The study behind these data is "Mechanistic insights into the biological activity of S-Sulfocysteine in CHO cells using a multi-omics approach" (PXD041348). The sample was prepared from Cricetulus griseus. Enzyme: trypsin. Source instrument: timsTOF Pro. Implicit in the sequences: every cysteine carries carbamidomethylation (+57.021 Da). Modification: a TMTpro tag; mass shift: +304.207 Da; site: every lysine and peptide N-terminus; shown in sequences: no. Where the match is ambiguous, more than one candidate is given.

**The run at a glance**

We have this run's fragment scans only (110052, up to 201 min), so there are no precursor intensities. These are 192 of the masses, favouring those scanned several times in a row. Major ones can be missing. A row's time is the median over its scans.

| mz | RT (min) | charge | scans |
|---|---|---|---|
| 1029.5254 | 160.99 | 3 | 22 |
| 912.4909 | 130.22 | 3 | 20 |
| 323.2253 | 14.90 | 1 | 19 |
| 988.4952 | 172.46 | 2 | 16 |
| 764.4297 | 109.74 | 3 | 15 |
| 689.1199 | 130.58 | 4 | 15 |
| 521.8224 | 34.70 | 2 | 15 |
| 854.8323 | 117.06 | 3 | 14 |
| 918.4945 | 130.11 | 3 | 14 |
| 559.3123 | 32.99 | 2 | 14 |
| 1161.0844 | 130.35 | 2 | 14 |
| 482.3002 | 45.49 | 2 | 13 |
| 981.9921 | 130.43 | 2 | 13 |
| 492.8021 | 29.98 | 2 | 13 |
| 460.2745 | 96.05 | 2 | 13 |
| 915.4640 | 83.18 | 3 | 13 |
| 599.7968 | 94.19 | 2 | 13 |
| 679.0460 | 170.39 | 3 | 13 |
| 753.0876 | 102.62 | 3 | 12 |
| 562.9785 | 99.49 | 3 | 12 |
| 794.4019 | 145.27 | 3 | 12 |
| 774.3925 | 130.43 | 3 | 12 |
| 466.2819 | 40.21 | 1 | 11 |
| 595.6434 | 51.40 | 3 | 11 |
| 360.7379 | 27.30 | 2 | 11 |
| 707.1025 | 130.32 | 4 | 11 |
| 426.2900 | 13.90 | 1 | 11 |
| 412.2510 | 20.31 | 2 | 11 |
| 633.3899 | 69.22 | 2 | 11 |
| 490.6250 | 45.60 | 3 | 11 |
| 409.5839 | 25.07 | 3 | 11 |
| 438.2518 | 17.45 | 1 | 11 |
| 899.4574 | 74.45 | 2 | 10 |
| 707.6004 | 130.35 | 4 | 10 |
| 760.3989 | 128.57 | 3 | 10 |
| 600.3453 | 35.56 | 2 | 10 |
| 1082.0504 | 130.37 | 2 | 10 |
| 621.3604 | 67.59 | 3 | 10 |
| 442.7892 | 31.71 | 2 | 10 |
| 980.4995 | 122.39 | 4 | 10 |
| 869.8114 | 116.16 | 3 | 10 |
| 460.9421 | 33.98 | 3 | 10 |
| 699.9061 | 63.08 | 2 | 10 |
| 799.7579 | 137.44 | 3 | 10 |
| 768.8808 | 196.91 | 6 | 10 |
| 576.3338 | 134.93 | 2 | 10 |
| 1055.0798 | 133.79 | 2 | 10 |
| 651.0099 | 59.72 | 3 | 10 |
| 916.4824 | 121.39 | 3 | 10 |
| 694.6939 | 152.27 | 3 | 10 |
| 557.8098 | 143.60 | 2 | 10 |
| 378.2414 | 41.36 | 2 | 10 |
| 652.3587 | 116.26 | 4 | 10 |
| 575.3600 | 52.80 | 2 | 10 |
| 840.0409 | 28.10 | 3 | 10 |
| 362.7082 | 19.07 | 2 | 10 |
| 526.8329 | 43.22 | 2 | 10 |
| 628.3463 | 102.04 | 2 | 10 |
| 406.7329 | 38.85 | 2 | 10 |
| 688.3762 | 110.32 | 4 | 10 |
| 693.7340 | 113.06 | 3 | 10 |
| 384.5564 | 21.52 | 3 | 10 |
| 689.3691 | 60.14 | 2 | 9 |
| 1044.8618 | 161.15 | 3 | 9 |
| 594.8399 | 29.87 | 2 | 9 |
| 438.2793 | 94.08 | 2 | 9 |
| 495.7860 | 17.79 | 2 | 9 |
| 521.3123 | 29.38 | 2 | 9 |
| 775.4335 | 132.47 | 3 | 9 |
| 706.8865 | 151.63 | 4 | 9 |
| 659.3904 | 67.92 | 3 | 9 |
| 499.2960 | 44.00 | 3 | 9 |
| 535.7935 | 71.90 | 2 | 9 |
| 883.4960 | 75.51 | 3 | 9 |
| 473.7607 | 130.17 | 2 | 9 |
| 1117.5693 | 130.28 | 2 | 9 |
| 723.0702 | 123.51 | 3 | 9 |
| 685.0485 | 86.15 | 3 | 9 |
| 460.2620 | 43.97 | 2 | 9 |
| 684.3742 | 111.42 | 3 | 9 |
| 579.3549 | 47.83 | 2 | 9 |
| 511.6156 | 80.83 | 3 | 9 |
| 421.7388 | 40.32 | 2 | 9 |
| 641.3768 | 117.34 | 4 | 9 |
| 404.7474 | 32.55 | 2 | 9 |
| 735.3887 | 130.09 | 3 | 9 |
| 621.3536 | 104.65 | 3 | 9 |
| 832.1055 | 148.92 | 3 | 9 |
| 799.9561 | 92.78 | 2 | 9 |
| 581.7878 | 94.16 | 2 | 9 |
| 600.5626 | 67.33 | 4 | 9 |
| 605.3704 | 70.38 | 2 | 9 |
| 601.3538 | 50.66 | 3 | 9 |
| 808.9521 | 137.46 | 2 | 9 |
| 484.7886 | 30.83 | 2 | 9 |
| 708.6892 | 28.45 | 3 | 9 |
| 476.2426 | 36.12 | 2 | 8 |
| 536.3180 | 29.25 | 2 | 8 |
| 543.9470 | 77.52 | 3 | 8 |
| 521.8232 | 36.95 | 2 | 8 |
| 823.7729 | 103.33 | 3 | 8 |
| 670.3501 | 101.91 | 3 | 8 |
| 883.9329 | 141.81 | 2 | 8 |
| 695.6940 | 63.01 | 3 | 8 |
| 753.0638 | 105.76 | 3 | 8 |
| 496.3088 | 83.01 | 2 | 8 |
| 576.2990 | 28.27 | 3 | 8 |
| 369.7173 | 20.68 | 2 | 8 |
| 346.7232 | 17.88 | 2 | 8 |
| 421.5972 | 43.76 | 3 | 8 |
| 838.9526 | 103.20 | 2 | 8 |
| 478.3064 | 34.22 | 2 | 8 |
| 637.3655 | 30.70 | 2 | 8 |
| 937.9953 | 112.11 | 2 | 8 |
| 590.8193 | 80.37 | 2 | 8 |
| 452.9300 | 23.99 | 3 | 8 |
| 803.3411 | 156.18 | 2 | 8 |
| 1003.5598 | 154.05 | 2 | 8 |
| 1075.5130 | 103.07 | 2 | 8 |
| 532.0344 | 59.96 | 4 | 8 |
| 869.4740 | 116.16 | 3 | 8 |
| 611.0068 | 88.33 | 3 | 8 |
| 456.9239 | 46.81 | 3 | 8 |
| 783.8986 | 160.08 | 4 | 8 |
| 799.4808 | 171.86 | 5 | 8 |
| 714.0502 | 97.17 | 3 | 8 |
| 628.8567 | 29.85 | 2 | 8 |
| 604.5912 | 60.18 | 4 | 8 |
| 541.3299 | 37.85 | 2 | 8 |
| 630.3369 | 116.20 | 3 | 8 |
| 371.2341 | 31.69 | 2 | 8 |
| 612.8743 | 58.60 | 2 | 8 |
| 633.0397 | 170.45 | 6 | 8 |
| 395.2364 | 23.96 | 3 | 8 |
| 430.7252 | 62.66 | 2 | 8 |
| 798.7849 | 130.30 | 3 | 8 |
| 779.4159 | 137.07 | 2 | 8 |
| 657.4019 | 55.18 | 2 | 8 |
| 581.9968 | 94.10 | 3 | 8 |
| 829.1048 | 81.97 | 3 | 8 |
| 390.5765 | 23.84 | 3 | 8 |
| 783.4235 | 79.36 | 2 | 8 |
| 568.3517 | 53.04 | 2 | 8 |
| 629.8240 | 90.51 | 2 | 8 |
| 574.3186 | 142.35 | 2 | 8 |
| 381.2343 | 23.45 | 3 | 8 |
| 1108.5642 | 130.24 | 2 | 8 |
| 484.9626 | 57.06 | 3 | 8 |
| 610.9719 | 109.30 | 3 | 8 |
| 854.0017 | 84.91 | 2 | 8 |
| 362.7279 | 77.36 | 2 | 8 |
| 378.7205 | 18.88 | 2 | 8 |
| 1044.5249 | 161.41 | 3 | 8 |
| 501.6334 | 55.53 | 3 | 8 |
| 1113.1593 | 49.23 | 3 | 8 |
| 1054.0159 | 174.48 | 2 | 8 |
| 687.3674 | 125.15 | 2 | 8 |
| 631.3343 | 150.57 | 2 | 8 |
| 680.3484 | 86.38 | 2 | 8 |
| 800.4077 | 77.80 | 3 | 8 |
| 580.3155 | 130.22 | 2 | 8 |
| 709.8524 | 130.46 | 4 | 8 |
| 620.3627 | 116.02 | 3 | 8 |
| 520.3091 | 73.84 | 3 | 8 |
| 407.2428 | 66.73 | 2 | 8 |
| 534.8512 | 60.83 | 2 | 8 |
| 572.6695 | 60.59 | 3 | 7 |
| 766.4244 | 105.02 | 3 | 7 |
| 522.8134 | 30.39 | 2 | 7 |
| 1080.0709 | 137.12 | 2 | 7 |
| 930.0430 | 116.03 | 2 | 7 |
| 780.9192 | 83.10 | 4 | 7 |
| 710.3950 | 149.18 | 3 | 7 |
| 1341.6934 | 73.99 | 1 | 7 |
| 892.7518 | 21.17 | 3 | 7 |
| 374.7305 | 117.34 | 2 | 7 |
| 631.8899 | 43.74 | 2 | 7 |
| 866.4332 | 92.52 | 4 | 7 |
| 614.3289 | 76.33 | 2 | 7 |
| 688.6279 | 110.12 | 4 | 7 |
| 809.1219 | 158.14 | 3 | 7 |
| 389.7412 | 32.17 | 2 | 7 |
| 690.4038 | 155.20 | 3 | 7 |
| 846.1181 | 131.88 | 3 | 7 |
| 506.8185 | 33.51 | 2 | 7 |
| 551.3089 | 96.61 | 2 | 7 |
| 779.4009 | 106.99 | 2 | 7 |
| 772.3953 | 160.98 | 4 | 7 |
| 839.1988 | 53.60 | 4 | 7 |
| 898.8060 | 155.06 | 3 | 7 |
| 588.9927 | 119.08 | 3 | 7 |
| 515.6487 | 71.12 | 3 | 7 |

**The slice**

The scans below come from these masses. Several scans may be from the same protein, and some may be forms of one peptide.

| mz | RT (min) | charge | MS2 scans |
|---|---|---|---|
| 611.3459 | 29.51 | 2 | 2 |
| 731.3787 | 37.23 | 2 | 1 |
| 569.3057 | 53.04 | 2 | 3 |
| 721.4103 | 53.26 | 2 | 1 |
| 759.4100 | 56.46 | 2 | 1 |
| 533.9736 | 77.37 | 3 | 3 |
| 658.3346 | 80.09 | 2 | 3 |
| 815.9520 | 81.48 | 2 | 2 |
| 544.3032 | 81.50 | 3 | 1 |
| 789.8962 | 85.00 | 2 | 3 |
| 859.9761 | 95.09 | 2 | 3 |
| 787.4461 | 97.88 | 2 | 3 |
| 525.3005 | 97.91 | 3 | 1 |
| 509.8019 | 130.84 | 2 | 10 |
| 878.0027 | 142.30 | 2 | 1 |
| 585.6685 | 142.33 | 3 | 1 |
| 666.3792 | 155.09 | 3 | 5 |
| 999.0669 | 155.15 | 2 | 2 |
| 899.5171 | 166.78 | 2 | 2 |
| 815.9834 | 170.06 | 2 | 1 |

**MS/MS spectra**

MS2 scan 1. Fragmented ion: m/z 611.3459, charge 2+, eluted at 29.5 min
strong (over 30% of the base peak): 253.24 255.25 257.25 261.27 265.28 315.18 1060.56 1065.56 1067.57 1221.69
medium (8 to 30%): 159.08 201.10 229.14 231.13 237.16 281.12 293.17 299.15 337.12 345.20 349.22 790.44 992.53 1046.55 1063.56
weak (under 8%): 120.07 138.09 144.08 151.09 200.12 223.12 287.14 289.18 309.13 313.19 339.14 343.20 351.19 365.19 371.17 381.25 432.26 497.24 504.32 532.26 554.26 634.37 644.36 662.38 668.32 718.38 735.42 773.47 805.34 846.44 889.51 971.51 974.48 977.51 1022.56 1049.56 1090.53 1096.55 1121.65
Proposed peptide: AQGTQVTGR
Est. probability: 60%
Annotated peaks: prec = 1221.69, y3-18 = 315.18, b5 = 790.44, y7-17^2 = 351.19, y8 = 846.44, b4 = 662.38, b4-18 = 644.36, b6 = 889.51, y7 = 718.38, b2 = 504.32, y4 = 432.26

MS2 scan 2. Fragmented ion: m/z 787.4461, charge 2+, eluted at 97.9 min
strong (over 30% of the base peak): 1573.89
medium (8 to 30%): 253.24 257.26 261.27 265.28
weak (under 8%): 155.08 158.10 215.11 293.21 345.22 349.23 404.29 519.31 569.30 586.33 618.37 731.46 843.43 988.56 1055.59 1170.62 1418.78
Proposed peptide: VDVIQEPGLSGR
Est. probability: 90%
Annotated peaks: prec = 1573.89, y6 = 586.33, y1-17 = 158.10, y8 = 843.43, y2-17 = 215.11, y10 = 1055.59, b6 = 988.56, b3 = 618.37, b4 = 731.46, y6-17 = 569.30, y11 = 1170.62, b1 = 404.29, b2 = 519.31

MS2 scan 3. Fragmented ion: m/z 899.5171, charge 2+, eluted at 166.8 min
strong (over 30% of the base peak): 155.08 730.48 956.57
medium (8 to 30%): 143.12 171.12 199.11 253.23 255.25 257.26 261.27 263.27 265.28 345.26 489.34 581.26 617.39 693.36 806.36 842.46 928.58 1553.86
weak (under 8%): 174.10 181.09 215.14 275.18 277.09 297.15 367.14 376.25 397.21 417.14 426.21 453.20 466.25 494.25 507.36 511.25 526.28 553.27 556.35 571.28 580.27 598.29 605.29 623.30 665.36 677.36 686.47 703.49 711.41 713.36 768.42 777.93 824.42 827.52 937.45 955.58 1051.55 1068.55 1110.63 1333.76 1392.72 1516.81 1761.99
Proposed peptide: ALQLPEPGLENSLI
Est. probability: 99%
Annotated peaks: b4 = 730.48, b6 = 956.57, y8 = 842.46, b3 = 617.39, b12 = 1553.86, a6 = 928.58, b2 = 489.34, int PGLEN = 511.25, y10 = 1068.55, b1 = 376.25, int EPGL = 397.21, b5 = 827.52, b8 = 1110.63

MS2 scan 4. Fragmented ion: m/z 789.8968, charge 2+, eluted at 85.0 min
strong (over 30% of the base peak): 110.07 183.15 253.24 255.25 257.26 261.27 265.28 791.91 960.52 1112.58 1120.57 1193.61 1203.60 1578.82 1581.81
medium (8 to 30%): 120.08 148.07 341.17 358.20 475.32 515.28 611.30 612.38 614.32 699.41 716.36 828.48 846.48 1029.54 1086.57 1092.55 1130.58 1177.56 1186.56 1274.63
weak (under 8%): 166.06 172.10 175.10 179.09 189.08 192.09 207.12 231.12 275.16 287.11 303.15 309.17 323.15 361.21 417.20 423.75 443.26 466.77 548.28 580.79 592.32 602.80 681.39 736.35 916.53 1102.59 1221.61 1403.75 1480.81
Proposed peptide: VAHSFNCTPIE
Est. probability: 99%
Annotated peaks: imm H = 110.07, b6 = 960.52, b7 = 1120.57, b8-18 = 1203.60, a8 = 1193.61, a7 = 1092.55, b3 = 612.38, b4 = 699.41, b2 = 475.32, imm F = 120.08, b8^2 = 611.30, y3 = 358.20, b5-18 = 828.48, b5 = 846.48, b4-18 = 681.39, b5^2 = 423.75, b8-17^2 = 602.80, b8 = 1221.61

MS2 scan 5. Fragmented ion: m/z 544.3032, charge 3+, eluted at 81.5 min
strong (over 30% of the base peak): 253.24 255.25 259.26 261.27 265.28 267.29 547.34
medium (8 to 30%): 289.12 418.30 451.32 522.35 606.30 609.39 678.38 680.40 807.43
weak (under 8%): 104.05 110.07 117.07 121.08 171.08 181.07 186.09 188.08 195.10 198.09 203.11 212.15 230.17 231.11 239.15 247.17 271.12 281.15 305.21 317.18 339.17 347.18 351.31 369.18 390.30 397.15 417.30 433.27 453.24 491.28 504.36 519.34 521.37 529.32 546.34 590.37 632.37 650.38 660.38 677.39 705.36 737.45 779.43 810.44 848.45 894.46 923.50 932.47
Proposed peptide: LEMESGASAK
Est. probability: 99%
Annotated peaks: b2 = 547.34, b3 = 678.38, y1 = 451.32, b1 = 418.30, y3 = 609.39, b4 = 807.43, y2 = 522.35, intact tag = 305.21, imm M = 104.05, a2 = 519.34, a3 = 650.38, b2-18 = 529.32, a1 = 390.30, b5 = 894.46, y5 = 737.45

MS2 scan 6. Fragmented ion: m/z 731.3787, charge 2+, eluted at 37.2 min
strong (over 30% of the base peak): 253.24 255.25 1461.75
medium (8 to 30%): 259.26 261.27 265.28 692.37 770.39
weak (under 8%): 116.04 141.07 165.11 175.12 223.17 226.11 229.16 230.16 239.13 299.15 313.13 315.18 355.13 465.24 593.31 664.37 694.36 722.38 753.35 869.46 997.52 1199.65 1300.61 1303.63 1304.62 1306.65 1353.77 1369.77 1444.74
Proposed peptide: CQVPQNAANR
Est. probability: 70%
Annotated peaks: prec = 1461.75, b3 = 692.37, y7 = 770.39, y1 = 175.12, b2 = 593.31, a3 = 664.37, b1 = 465.24, y8 = 869.46, y9 = 997.52, prec-18^2 = 722.38, y7-17 = 753.35

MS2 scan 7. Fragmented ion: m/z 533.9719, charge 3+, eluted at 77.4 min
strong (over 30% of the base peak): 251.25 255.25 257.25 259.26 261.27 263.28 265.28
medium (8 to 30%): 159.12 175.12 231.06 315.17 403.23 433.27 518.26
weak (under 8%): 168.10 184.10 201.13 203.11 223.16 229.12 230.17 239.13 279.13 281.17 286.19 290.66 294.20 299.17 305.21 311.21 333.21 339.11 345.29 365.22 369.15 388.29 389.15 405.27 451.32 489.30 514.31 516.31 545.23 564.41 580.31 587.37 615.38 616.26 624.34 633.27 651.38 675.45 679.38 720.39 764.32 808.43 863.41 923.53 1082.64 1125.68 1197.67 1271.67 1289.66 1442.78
Proposed peptide: KVMDDLDR
Est. probability: 90%
Annotated peaks: y1 = 175.12, y3 = 403.23, y4 = 518.26, y6 = 764.32, intact tag = 305.21, b4 = 1082.64, y5-17 = 616.26, y7 = 863.41, b5 = 1197.67, y5 = 633.27

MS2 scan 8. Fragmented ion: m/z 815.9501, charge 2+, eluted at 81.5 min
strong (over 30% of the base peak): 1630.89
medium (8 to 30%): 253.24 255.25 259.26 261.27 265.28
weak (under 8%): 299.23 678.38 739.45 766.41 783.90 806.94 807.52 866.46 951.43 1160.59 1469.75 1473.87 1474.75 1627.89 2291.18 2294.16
Proposed peptide: LEMESGASAK
Est. probability: 45%
Annotated peaks: prec = 1630.89, b3 = 678.38, prec-18^2 = 806.94

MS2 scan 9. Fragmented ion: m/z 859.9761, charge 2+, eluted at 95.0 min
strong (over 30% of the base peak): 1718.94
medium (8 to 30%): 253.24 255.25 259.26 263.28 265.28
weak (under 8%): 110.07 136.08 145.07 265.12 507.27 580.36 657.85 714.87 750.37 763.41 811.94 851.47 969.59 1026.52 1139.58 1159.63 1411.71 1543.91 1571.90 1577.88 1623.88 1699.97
Proposed peptide: SDQDYILKE
Est. probability: 85%
Annotated peaks: prec = 1718.94, b8 = 1571.90, prec-17^2 = 851.47, y2 = 580.36, b4 = 750.37, y5 = 969.59, imm Y = 136.08, b6 = 1026.52, b7 = 1139.58, b2 = 507.27

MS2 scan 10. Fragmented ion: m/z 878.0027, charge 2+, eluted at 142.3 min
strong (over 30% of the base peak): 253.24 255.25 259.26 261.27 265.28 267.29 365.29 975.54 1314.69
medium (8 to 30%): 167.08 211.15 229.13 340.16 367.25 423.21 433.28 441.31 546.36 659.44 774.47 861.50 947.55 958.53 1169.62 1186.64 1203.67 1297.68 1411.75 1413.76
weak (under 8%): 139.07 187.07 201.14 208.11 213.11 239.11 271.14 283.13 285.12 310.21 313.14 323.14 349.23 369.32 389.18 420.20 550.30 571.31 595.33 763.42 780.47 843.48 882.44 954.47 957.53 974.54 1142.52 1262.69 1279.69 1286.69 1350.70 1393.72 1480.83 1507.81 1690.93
Proposed peptide: QLIDSNPNQPLVI
Est. probability: 99%
Annotated peaks: b6 = 975.54, b9 = 1314.69, b9-17 = 1297.68, b3 = 659.44, y4 = 441.31, b4 = 774.47, b8 = 1186.64, b5 = 861.50, b10 = 1411.75, b8-17 = 1169.62, int PNQ = 340.16, b2 = 546.36, a6 = 947.55, int PL = 211.15, b11-17 = 1507.81, a9 = 1286.69, int PNQPL = 550.30, b6-18 = 957.53, y7 = 780.47

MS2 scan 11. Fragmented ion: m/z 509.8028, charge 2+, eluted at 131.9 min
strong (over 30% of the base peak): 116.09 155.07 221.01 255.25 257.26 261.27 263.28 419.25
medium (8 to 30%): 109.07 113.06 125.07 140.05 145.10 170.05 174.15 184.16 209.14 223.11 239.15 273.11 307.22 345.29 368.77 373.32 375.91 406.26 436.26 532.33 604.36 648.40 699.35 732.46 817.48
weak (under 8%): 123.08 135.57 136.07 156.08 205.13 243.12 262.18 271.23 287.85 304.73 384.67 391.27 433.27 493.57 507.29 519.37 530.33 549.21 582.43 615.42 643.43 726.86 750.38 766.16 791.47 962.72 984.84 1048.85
Proposed peptide: unidentified

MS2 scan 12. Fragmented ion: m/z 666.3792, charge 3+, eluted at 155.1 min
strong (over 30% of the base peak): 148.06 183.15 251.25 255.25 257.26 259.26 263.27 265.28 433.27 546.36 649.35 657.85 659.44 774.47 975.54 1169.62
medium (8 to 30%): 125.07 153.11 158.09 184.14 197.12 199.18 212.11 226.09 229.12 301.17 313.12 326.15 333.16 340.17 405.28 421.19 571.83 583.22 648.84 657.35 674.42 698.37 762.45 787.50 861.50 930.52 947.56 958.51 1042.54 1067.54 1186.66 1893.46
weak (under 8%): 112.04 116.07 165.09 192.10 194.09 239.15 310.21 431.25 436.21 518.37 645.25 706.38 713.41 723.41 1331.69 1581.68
Compared with scan 10, the neutral mass is about 242.12 Da heavier. Shared peaks include scan 10's b2, b3, b4, b5, b6 and b8.
Proposed peptide: QLIDSNPNQPLVILE
Est. probability: 99%
Annotated peaks: b2 = 546.36, b8-17 = 1169.62, b3 = 659.44, b6 = 975.54, b1 = 433.27, b4 = 774.47, y1 = 148.06, b8 = 1186.66, b5 = 861.50, a1 = 405.28, b6-17 = 958.51, int NPN = 326.15, int PLV = 310.21

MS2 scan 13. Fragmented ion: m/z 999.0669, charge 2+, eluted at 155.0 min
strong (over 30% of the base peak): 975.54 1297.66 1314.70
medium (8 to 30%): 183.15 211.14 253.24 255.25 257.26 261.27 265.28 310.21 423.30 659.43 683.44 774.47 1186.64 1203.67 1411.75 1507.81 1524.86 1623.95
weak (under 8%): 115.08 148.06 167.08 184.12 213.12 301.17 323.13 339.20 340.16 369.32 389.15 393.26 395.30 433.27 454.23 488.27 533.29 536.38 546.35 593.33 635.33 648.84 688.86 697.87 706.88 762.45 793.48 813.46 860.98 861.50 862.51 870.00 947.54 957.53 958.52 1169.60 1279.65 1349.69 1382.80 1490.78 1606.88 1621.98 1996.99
The same neutral mass as scan 12, in a different charge state and at about the same time. Recurring here: that scan's b1, b2, b3, b4, b5, b6 and b8.
Proposed peptide: QLIDSNPNQPLVILE
Est. probability: 99%
Annotated peaks: b9 = 1314.70, b6 = 975.54, b9-17 = 1297.66, b8 = 1186.64, y6 = 683.44, b10 = 1411.75, b11-17 = 1507.81, b3 = 659.43, int PL-28 = 183.15, int PL = 211.14, int PLVI = 423.30, b4 = 774.47, int PLV = 310.21, b8-17 = 1169.60, b5 = 861.50, int PNQ = 340.16, b12-17 = 1606.88, int PLVIL = 536.38, b6-17 = 958.52, b2 = 546.35, b1 = 433.27, y7-18 = 793.48, b6-18 = 957.53, int QPL = 339.20

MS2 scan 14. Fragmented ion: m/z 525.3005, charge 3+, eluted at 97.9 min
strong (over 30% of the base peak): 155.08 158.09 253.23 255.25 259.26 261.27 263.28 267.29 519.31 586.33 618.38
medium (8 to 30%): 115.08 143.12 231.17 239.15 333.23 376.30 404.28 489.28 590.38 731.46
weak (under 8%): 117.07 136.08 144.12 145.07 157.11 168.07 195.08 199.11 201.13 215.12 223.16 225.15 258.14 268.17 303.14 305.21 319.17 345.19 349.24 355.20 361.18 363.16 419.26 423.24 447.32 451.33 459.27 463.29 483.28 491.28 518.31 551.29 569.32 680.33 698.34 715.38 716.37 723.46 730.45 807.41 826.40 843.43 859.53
The same neutral mass as scan 2, at another charge and at about the same time. Recurring here: scan 2's b1, b2, b3, b4, y6 and y8.
Proposed peptide: VDVIQEPGLSGR
Est. probability: 99%
Annotated peaks: b2 = 519.31, y6 = 586.33, b3 = 618.38, y1-17 = 158.09, a3 = 590.38, y5 = 489.28, b1 = 404.28, b4 = 731.46, y8 = 843.43, y8-17 = 826.40, y3 = 319.17, intact tag = 305.21, y2-17 = 215.12, int GLS = 258.14, b5 = 859.53, y7-17 = 698.34, y7 = 715.38, int PGL = 268.17

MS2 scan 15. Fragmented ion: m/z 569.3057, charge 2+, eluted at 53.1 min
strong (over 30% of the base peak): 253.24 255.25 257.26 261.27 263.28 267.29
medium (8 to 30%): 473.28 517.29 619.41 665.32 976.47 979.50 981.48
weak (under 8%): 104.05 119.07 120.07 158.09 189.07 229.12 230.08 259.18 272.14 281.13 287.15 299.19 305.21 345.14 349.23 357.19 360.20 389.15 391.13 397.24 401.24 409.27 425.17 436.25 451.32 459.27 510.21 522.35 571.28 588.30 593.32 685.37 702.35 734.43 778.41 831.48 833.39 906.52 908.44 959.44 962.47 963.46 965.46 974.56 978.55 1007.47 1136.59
Proposed peptide: MGGDIANR
Est. probability: 90%
Annotated peaks: b4 = 665.32, y4 = 473.28, y1-17 = 158.09, imm M = 104.05, y7 = 702.35, b5 = 778.41, intact tag = 305.21, y5-17 = 571.28, y3 = 360.20, y2-17 = 272.14, b1 = 436.25, y5 = 588.30

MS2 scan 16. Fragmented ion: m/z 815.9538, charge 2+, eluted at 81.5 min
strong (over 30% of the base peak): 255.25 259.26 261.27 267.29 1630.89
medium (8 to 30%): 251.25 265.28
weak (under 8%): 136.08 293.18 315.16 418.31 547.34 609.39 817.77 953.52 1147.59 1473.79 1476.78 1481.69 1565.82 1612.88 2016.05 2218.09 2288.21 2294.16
Proposed peptide: LEMESGASAK
Est. probability: 70%
Annotated peaks: prec = 1630.89, b2 = 547.34, y3 = 609.39, y7 = 953.52

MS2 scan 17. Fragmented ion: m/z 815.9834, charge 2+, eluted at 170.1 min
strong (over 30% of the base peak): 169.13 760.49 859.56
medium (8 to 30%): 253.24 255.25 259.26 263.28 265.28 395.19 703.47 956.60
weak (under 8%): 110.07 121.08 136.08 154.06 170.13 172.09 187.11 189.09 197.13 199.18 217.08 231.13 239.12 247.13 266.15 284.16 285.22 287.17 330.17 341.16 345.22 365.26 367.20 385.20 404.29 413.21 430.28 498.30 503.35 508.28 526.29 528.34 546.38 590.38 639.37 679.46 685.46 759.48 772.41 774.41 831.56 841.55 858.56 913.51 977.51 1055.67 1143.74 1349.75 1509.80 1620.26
Proposed peptide: VVSIGVPVSELLD
Est. probability: 99%
Annotated peaks: b6 = 859.56, b5 = 760.49, int VP-28 = 169.13, b7 = 956.60, b4 = 703.47, b3 = 590.38, b2 = 503.35, int VP = 197.13, a6 = 831.56, b8 = 1055.67, b1 = 404.29, int PVSEL = 526.29, y7 = 772.41, b6-18 = 841.55, b4-18 = 685.46, int SEL = 330.17, int PVS-18 = 266.15, y2 = 247.13, int PVSELL = 639.37, int PVS = 284.16

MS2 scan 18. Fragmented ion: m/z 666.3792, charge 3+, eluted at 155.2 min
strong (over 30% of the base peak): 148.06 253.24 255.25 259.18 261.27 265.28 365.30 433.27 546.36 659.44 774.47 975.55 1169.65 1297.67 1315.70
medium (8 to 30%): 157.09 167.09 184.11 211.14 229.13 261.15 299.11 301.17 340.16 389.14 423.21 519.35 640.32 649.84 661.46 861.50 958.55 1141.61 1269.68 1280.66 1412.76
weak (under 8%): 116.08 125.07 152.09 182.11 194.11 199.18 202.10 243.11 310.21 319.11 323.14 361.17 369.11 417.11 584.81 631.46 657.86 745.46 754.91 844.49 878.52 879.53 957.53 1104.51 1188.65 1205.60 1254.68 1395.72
Same precursor as scan 12 and at about the same time. Recurring here: scan 12's b1, b2, b3, b4, b5, b6 and y1.
Proposed peptide: QLIDSNPNQPLVILE
Est. probability: 99%
Annotated peaks: b6 = 975.55, b2 = 546.36, b9-17 = 1297.67, b4 = 774.47, b3 = 659.44, y1 = 148.06, b1 = 433.27, b5 = 861.50, int PNQ = 340.16, int PLV = 310.21

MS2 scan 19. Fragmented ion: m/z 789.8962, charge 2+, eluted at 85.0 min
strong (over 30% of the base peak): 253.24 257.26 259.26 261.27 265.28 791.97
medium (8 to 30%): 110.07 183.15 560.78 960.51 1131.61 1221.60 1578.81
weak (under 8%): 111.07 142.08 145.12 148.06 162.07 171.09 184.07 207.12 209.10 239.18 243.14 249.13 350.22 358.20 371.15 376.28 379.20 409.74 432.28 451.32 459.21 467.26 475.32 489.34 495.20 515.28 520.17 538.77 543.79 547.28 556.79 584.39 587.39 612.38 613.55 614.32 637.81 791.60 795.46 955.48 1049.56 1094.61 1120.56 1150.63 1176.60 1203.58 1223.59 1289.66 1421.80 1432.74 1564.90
The same precursor as scan 4 and at about the same time. Shared peaks include that scan's b2, b3, b6, b7, b8 and y3.
Proposed peptide: VAHSFNCTPIE
Est. probability: 60%
Annotated peaks: imm H = 110.07, b6 = 960.51, b7^2 = 560.78, b8 = 1221.60, b8-18 = 1203.58, y3 = 358.20, b3 = 612.38, b2 = 475.32, a1 = 376.28, y1 = 148.06, y2-18 = 243.14, b7 = 1120.56, a3 = 584.39

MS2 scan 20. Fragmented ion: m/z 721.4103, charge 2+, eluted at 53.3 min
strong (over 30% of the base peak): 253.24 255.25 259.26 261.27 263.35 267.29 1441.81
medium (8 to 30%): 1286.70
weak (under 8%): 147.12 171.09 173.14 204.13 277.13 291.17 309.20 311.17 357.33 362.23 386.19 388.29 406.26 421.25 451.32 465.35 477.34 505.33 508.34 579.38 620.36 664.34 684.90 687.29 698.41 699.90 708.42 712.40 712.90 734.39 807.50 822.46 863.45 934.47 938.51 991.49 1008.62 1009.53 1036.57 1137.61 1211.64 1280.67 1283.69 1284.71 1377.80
Proposed peptide: TVDNEAGK
Est. probability: 90%
Annotated peaks: prec = 1441.81, y5 = 822.46, b3 = 620.36, prec-17^2 = 712.90, b5 = 863.45, b1 = 406.26, y7 = 1036.57, b7 = 991.49, b2 = 505.33, a2 = 477.34, b6 = 934.47, y2 = 508.34, y1 = 451.32, prec-18^2 = 712.40, y3 = 579.38, y4 = 708.42, b4 = 734.39

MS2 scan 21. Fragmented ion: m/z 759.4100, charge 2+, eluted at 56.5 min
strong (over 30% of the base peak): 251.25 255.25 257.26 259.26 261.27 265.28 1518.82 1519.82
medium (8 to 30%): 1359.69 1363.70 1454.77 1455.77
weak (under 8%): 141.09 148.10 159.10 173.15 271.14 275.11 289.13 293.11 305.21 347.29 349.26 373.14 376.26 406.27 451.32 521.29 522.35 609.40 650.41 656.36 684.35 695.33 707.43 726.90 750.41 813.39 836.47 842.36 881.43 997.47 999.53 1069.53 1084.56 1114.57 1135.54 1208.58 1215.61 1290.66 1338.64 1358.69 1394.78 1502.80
Proposed peptide: EMESGASAK
Est. probability: 40%
Annotated peaks: y2 = 522.35, y1 = 451.32, prec-18^2 = 750.41, a1 = 406.27, intact tag = 305.21, y8 = 1084.56, y3 = 609.40

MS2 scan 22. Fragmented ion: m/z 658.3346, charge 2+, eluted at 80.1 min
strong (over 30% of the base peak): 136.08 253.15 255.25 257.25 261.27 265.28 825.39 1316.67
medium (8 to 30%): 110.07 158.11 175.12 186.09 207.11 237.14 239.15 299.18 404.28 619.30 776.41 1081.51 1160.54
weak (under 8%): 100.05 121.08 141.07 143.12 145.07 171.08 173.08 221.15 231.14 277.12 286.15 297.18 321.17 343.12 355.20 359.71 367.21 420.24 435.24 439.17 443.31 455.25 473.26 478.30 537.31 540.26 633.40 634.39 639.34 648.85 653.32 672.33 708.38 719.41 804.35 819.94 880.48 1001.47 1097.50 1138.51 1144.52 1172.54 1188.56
Proposed peptide: none found

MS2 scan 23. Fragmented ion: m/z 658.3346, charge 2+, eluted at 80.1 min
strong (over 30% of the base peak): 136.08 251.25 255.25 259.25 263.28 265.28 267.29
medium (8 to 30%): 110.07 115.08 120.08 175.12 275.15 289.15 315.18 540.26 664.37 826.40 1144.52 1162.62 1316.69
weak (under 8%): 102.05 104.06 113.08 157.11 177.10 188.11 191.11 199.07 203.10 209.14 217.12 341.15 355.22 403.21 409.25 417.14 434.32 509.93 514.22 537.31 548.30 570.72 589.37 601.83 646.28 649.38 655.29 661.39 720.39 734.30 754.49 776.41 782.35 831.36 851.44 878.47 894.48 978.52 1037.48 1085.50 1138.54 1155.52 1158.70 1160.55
Proposed peptide: ADGIDMAYR
Est. probability: 40%
Annotated peaks: imm Y = 136.08, y1 = 175.12, y4 = 540.26, b4 = 661.39, b3 = 548.30, y5 = 655.29, y1-18 = 157.11, b5 = 776.41

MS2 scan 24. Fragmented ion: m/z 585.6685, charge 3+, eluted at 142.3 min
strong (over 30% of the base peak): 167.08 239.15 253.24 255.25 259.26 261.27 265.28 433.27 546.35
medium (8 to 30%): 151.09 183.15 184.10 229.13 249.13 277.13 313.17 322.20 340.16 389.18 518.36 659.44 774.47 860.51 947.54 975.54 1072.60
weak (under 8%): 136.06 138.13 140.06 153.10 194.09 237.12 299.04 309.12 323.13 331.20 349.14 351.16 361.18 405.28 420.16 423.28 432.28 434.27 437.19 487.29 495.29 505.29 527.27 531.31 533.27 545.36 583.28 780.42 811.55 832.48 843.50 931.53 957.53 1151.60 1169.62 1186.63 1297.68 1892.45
The same neutral mass as scan 10, at another charge and at about the same time. The peaks in common include that scan's b2, b3, b4, b6 and b8.
Proposed peptide: QLIDSNPNQPLVI
Est. probability: 99%
Annotated peaks: b2 = 546.35, b1 = 433.27, b4 = 774.47, b6 = 975.54, b3 = 659.44, b7 = 1072.60, a6 = 947.54, a2 = 518.36, b8-17 = 1169.62, b6-18 = 957.53, b8 = 1186.63, b5-18 = 843.50, a1 = 405.28, b9-17 = 1297.68

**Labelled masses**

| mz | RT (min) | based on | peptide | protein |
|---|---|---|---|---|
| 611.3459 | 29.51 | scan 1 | AQGTQVTGR (uncertain) | Pa2g4, if the peptide is right |
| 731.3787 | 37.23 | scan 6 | CQVPQNAANR (uncertain) | Aars1, if the peptide is right |
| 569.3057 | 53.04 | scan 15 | MGGDIANR | Pa2g4 |
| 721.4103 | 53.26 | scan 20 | TVDNEAGK | Aars1 |
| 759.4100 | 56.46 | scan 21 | EMESGASAK (only a guess) | Aars1, if the peptide is right |
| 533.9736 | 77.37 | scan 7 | KVMDDLDR | Aars1 |
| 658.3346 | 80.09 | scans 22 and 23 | ADGIDMAYR (only a guess) | Aars1, if the peptide is right |
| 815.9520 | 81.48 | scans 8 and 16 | LEMESGASAK (uncertain) | Aars1, if the peptide is right |
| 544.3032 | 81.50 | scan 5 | LEMESGASAK | Aars1 |
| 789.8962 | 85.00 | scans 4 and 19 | VAHSFNCTPIE | Pa2g4 |
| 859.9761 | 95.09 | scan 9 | SDQDYILKE | Pa2g4 |
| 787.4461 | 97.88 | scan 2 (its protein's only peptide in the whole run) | VDVIQEPGLSGR | Tmx4 (rests on one peptide) |
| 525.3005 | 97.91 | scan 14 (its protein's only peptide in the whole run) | VDVIQEPGLSGR | Tmx4 (rests on one peptide) |
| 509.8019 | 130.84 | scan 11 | not assigned | - |
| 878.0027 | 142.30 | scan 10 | QLIDSNPNQPLVI | Aars1 |
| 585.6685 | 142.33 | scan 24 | QLIDSNPNQPLVI | Aars1 |
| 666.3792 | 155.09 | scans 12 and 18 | QLIDSNPNQPLVILE | Aars1 |
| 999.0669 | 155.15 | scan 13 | QLIDSNPNQPLVILE | Aars1 |
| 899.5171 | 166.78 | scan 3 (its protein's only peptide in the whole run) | ALQLPEPGLENSLI | Transmembrane protein 126A (A0A061IB23) (rests on one peptide) |
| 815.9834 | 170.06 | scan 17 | VVSIGVPVSELLD | Aars1 |

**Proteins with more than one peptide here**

- Scans 4, 9 and 15: 3 peptides of Proliferation-associated protein 2G4 (Pa2g4, G3HRK0). These scans cover residues 23-30, 94-102 and 173-183 of its 394 residues. Scans 1 and 19 may belong here too.
- Scans 5, 7, 10, 12, 13, 17, 18, 20 and 24: 6 peptides of Alanine--tRNA ligase (Aars1, G3IG23). These scans cover residues 696-708, 824-831, 847-869 and 891-898 of its 968 residues. Scans 6, 8, 16, 21 and 23 may belong here too.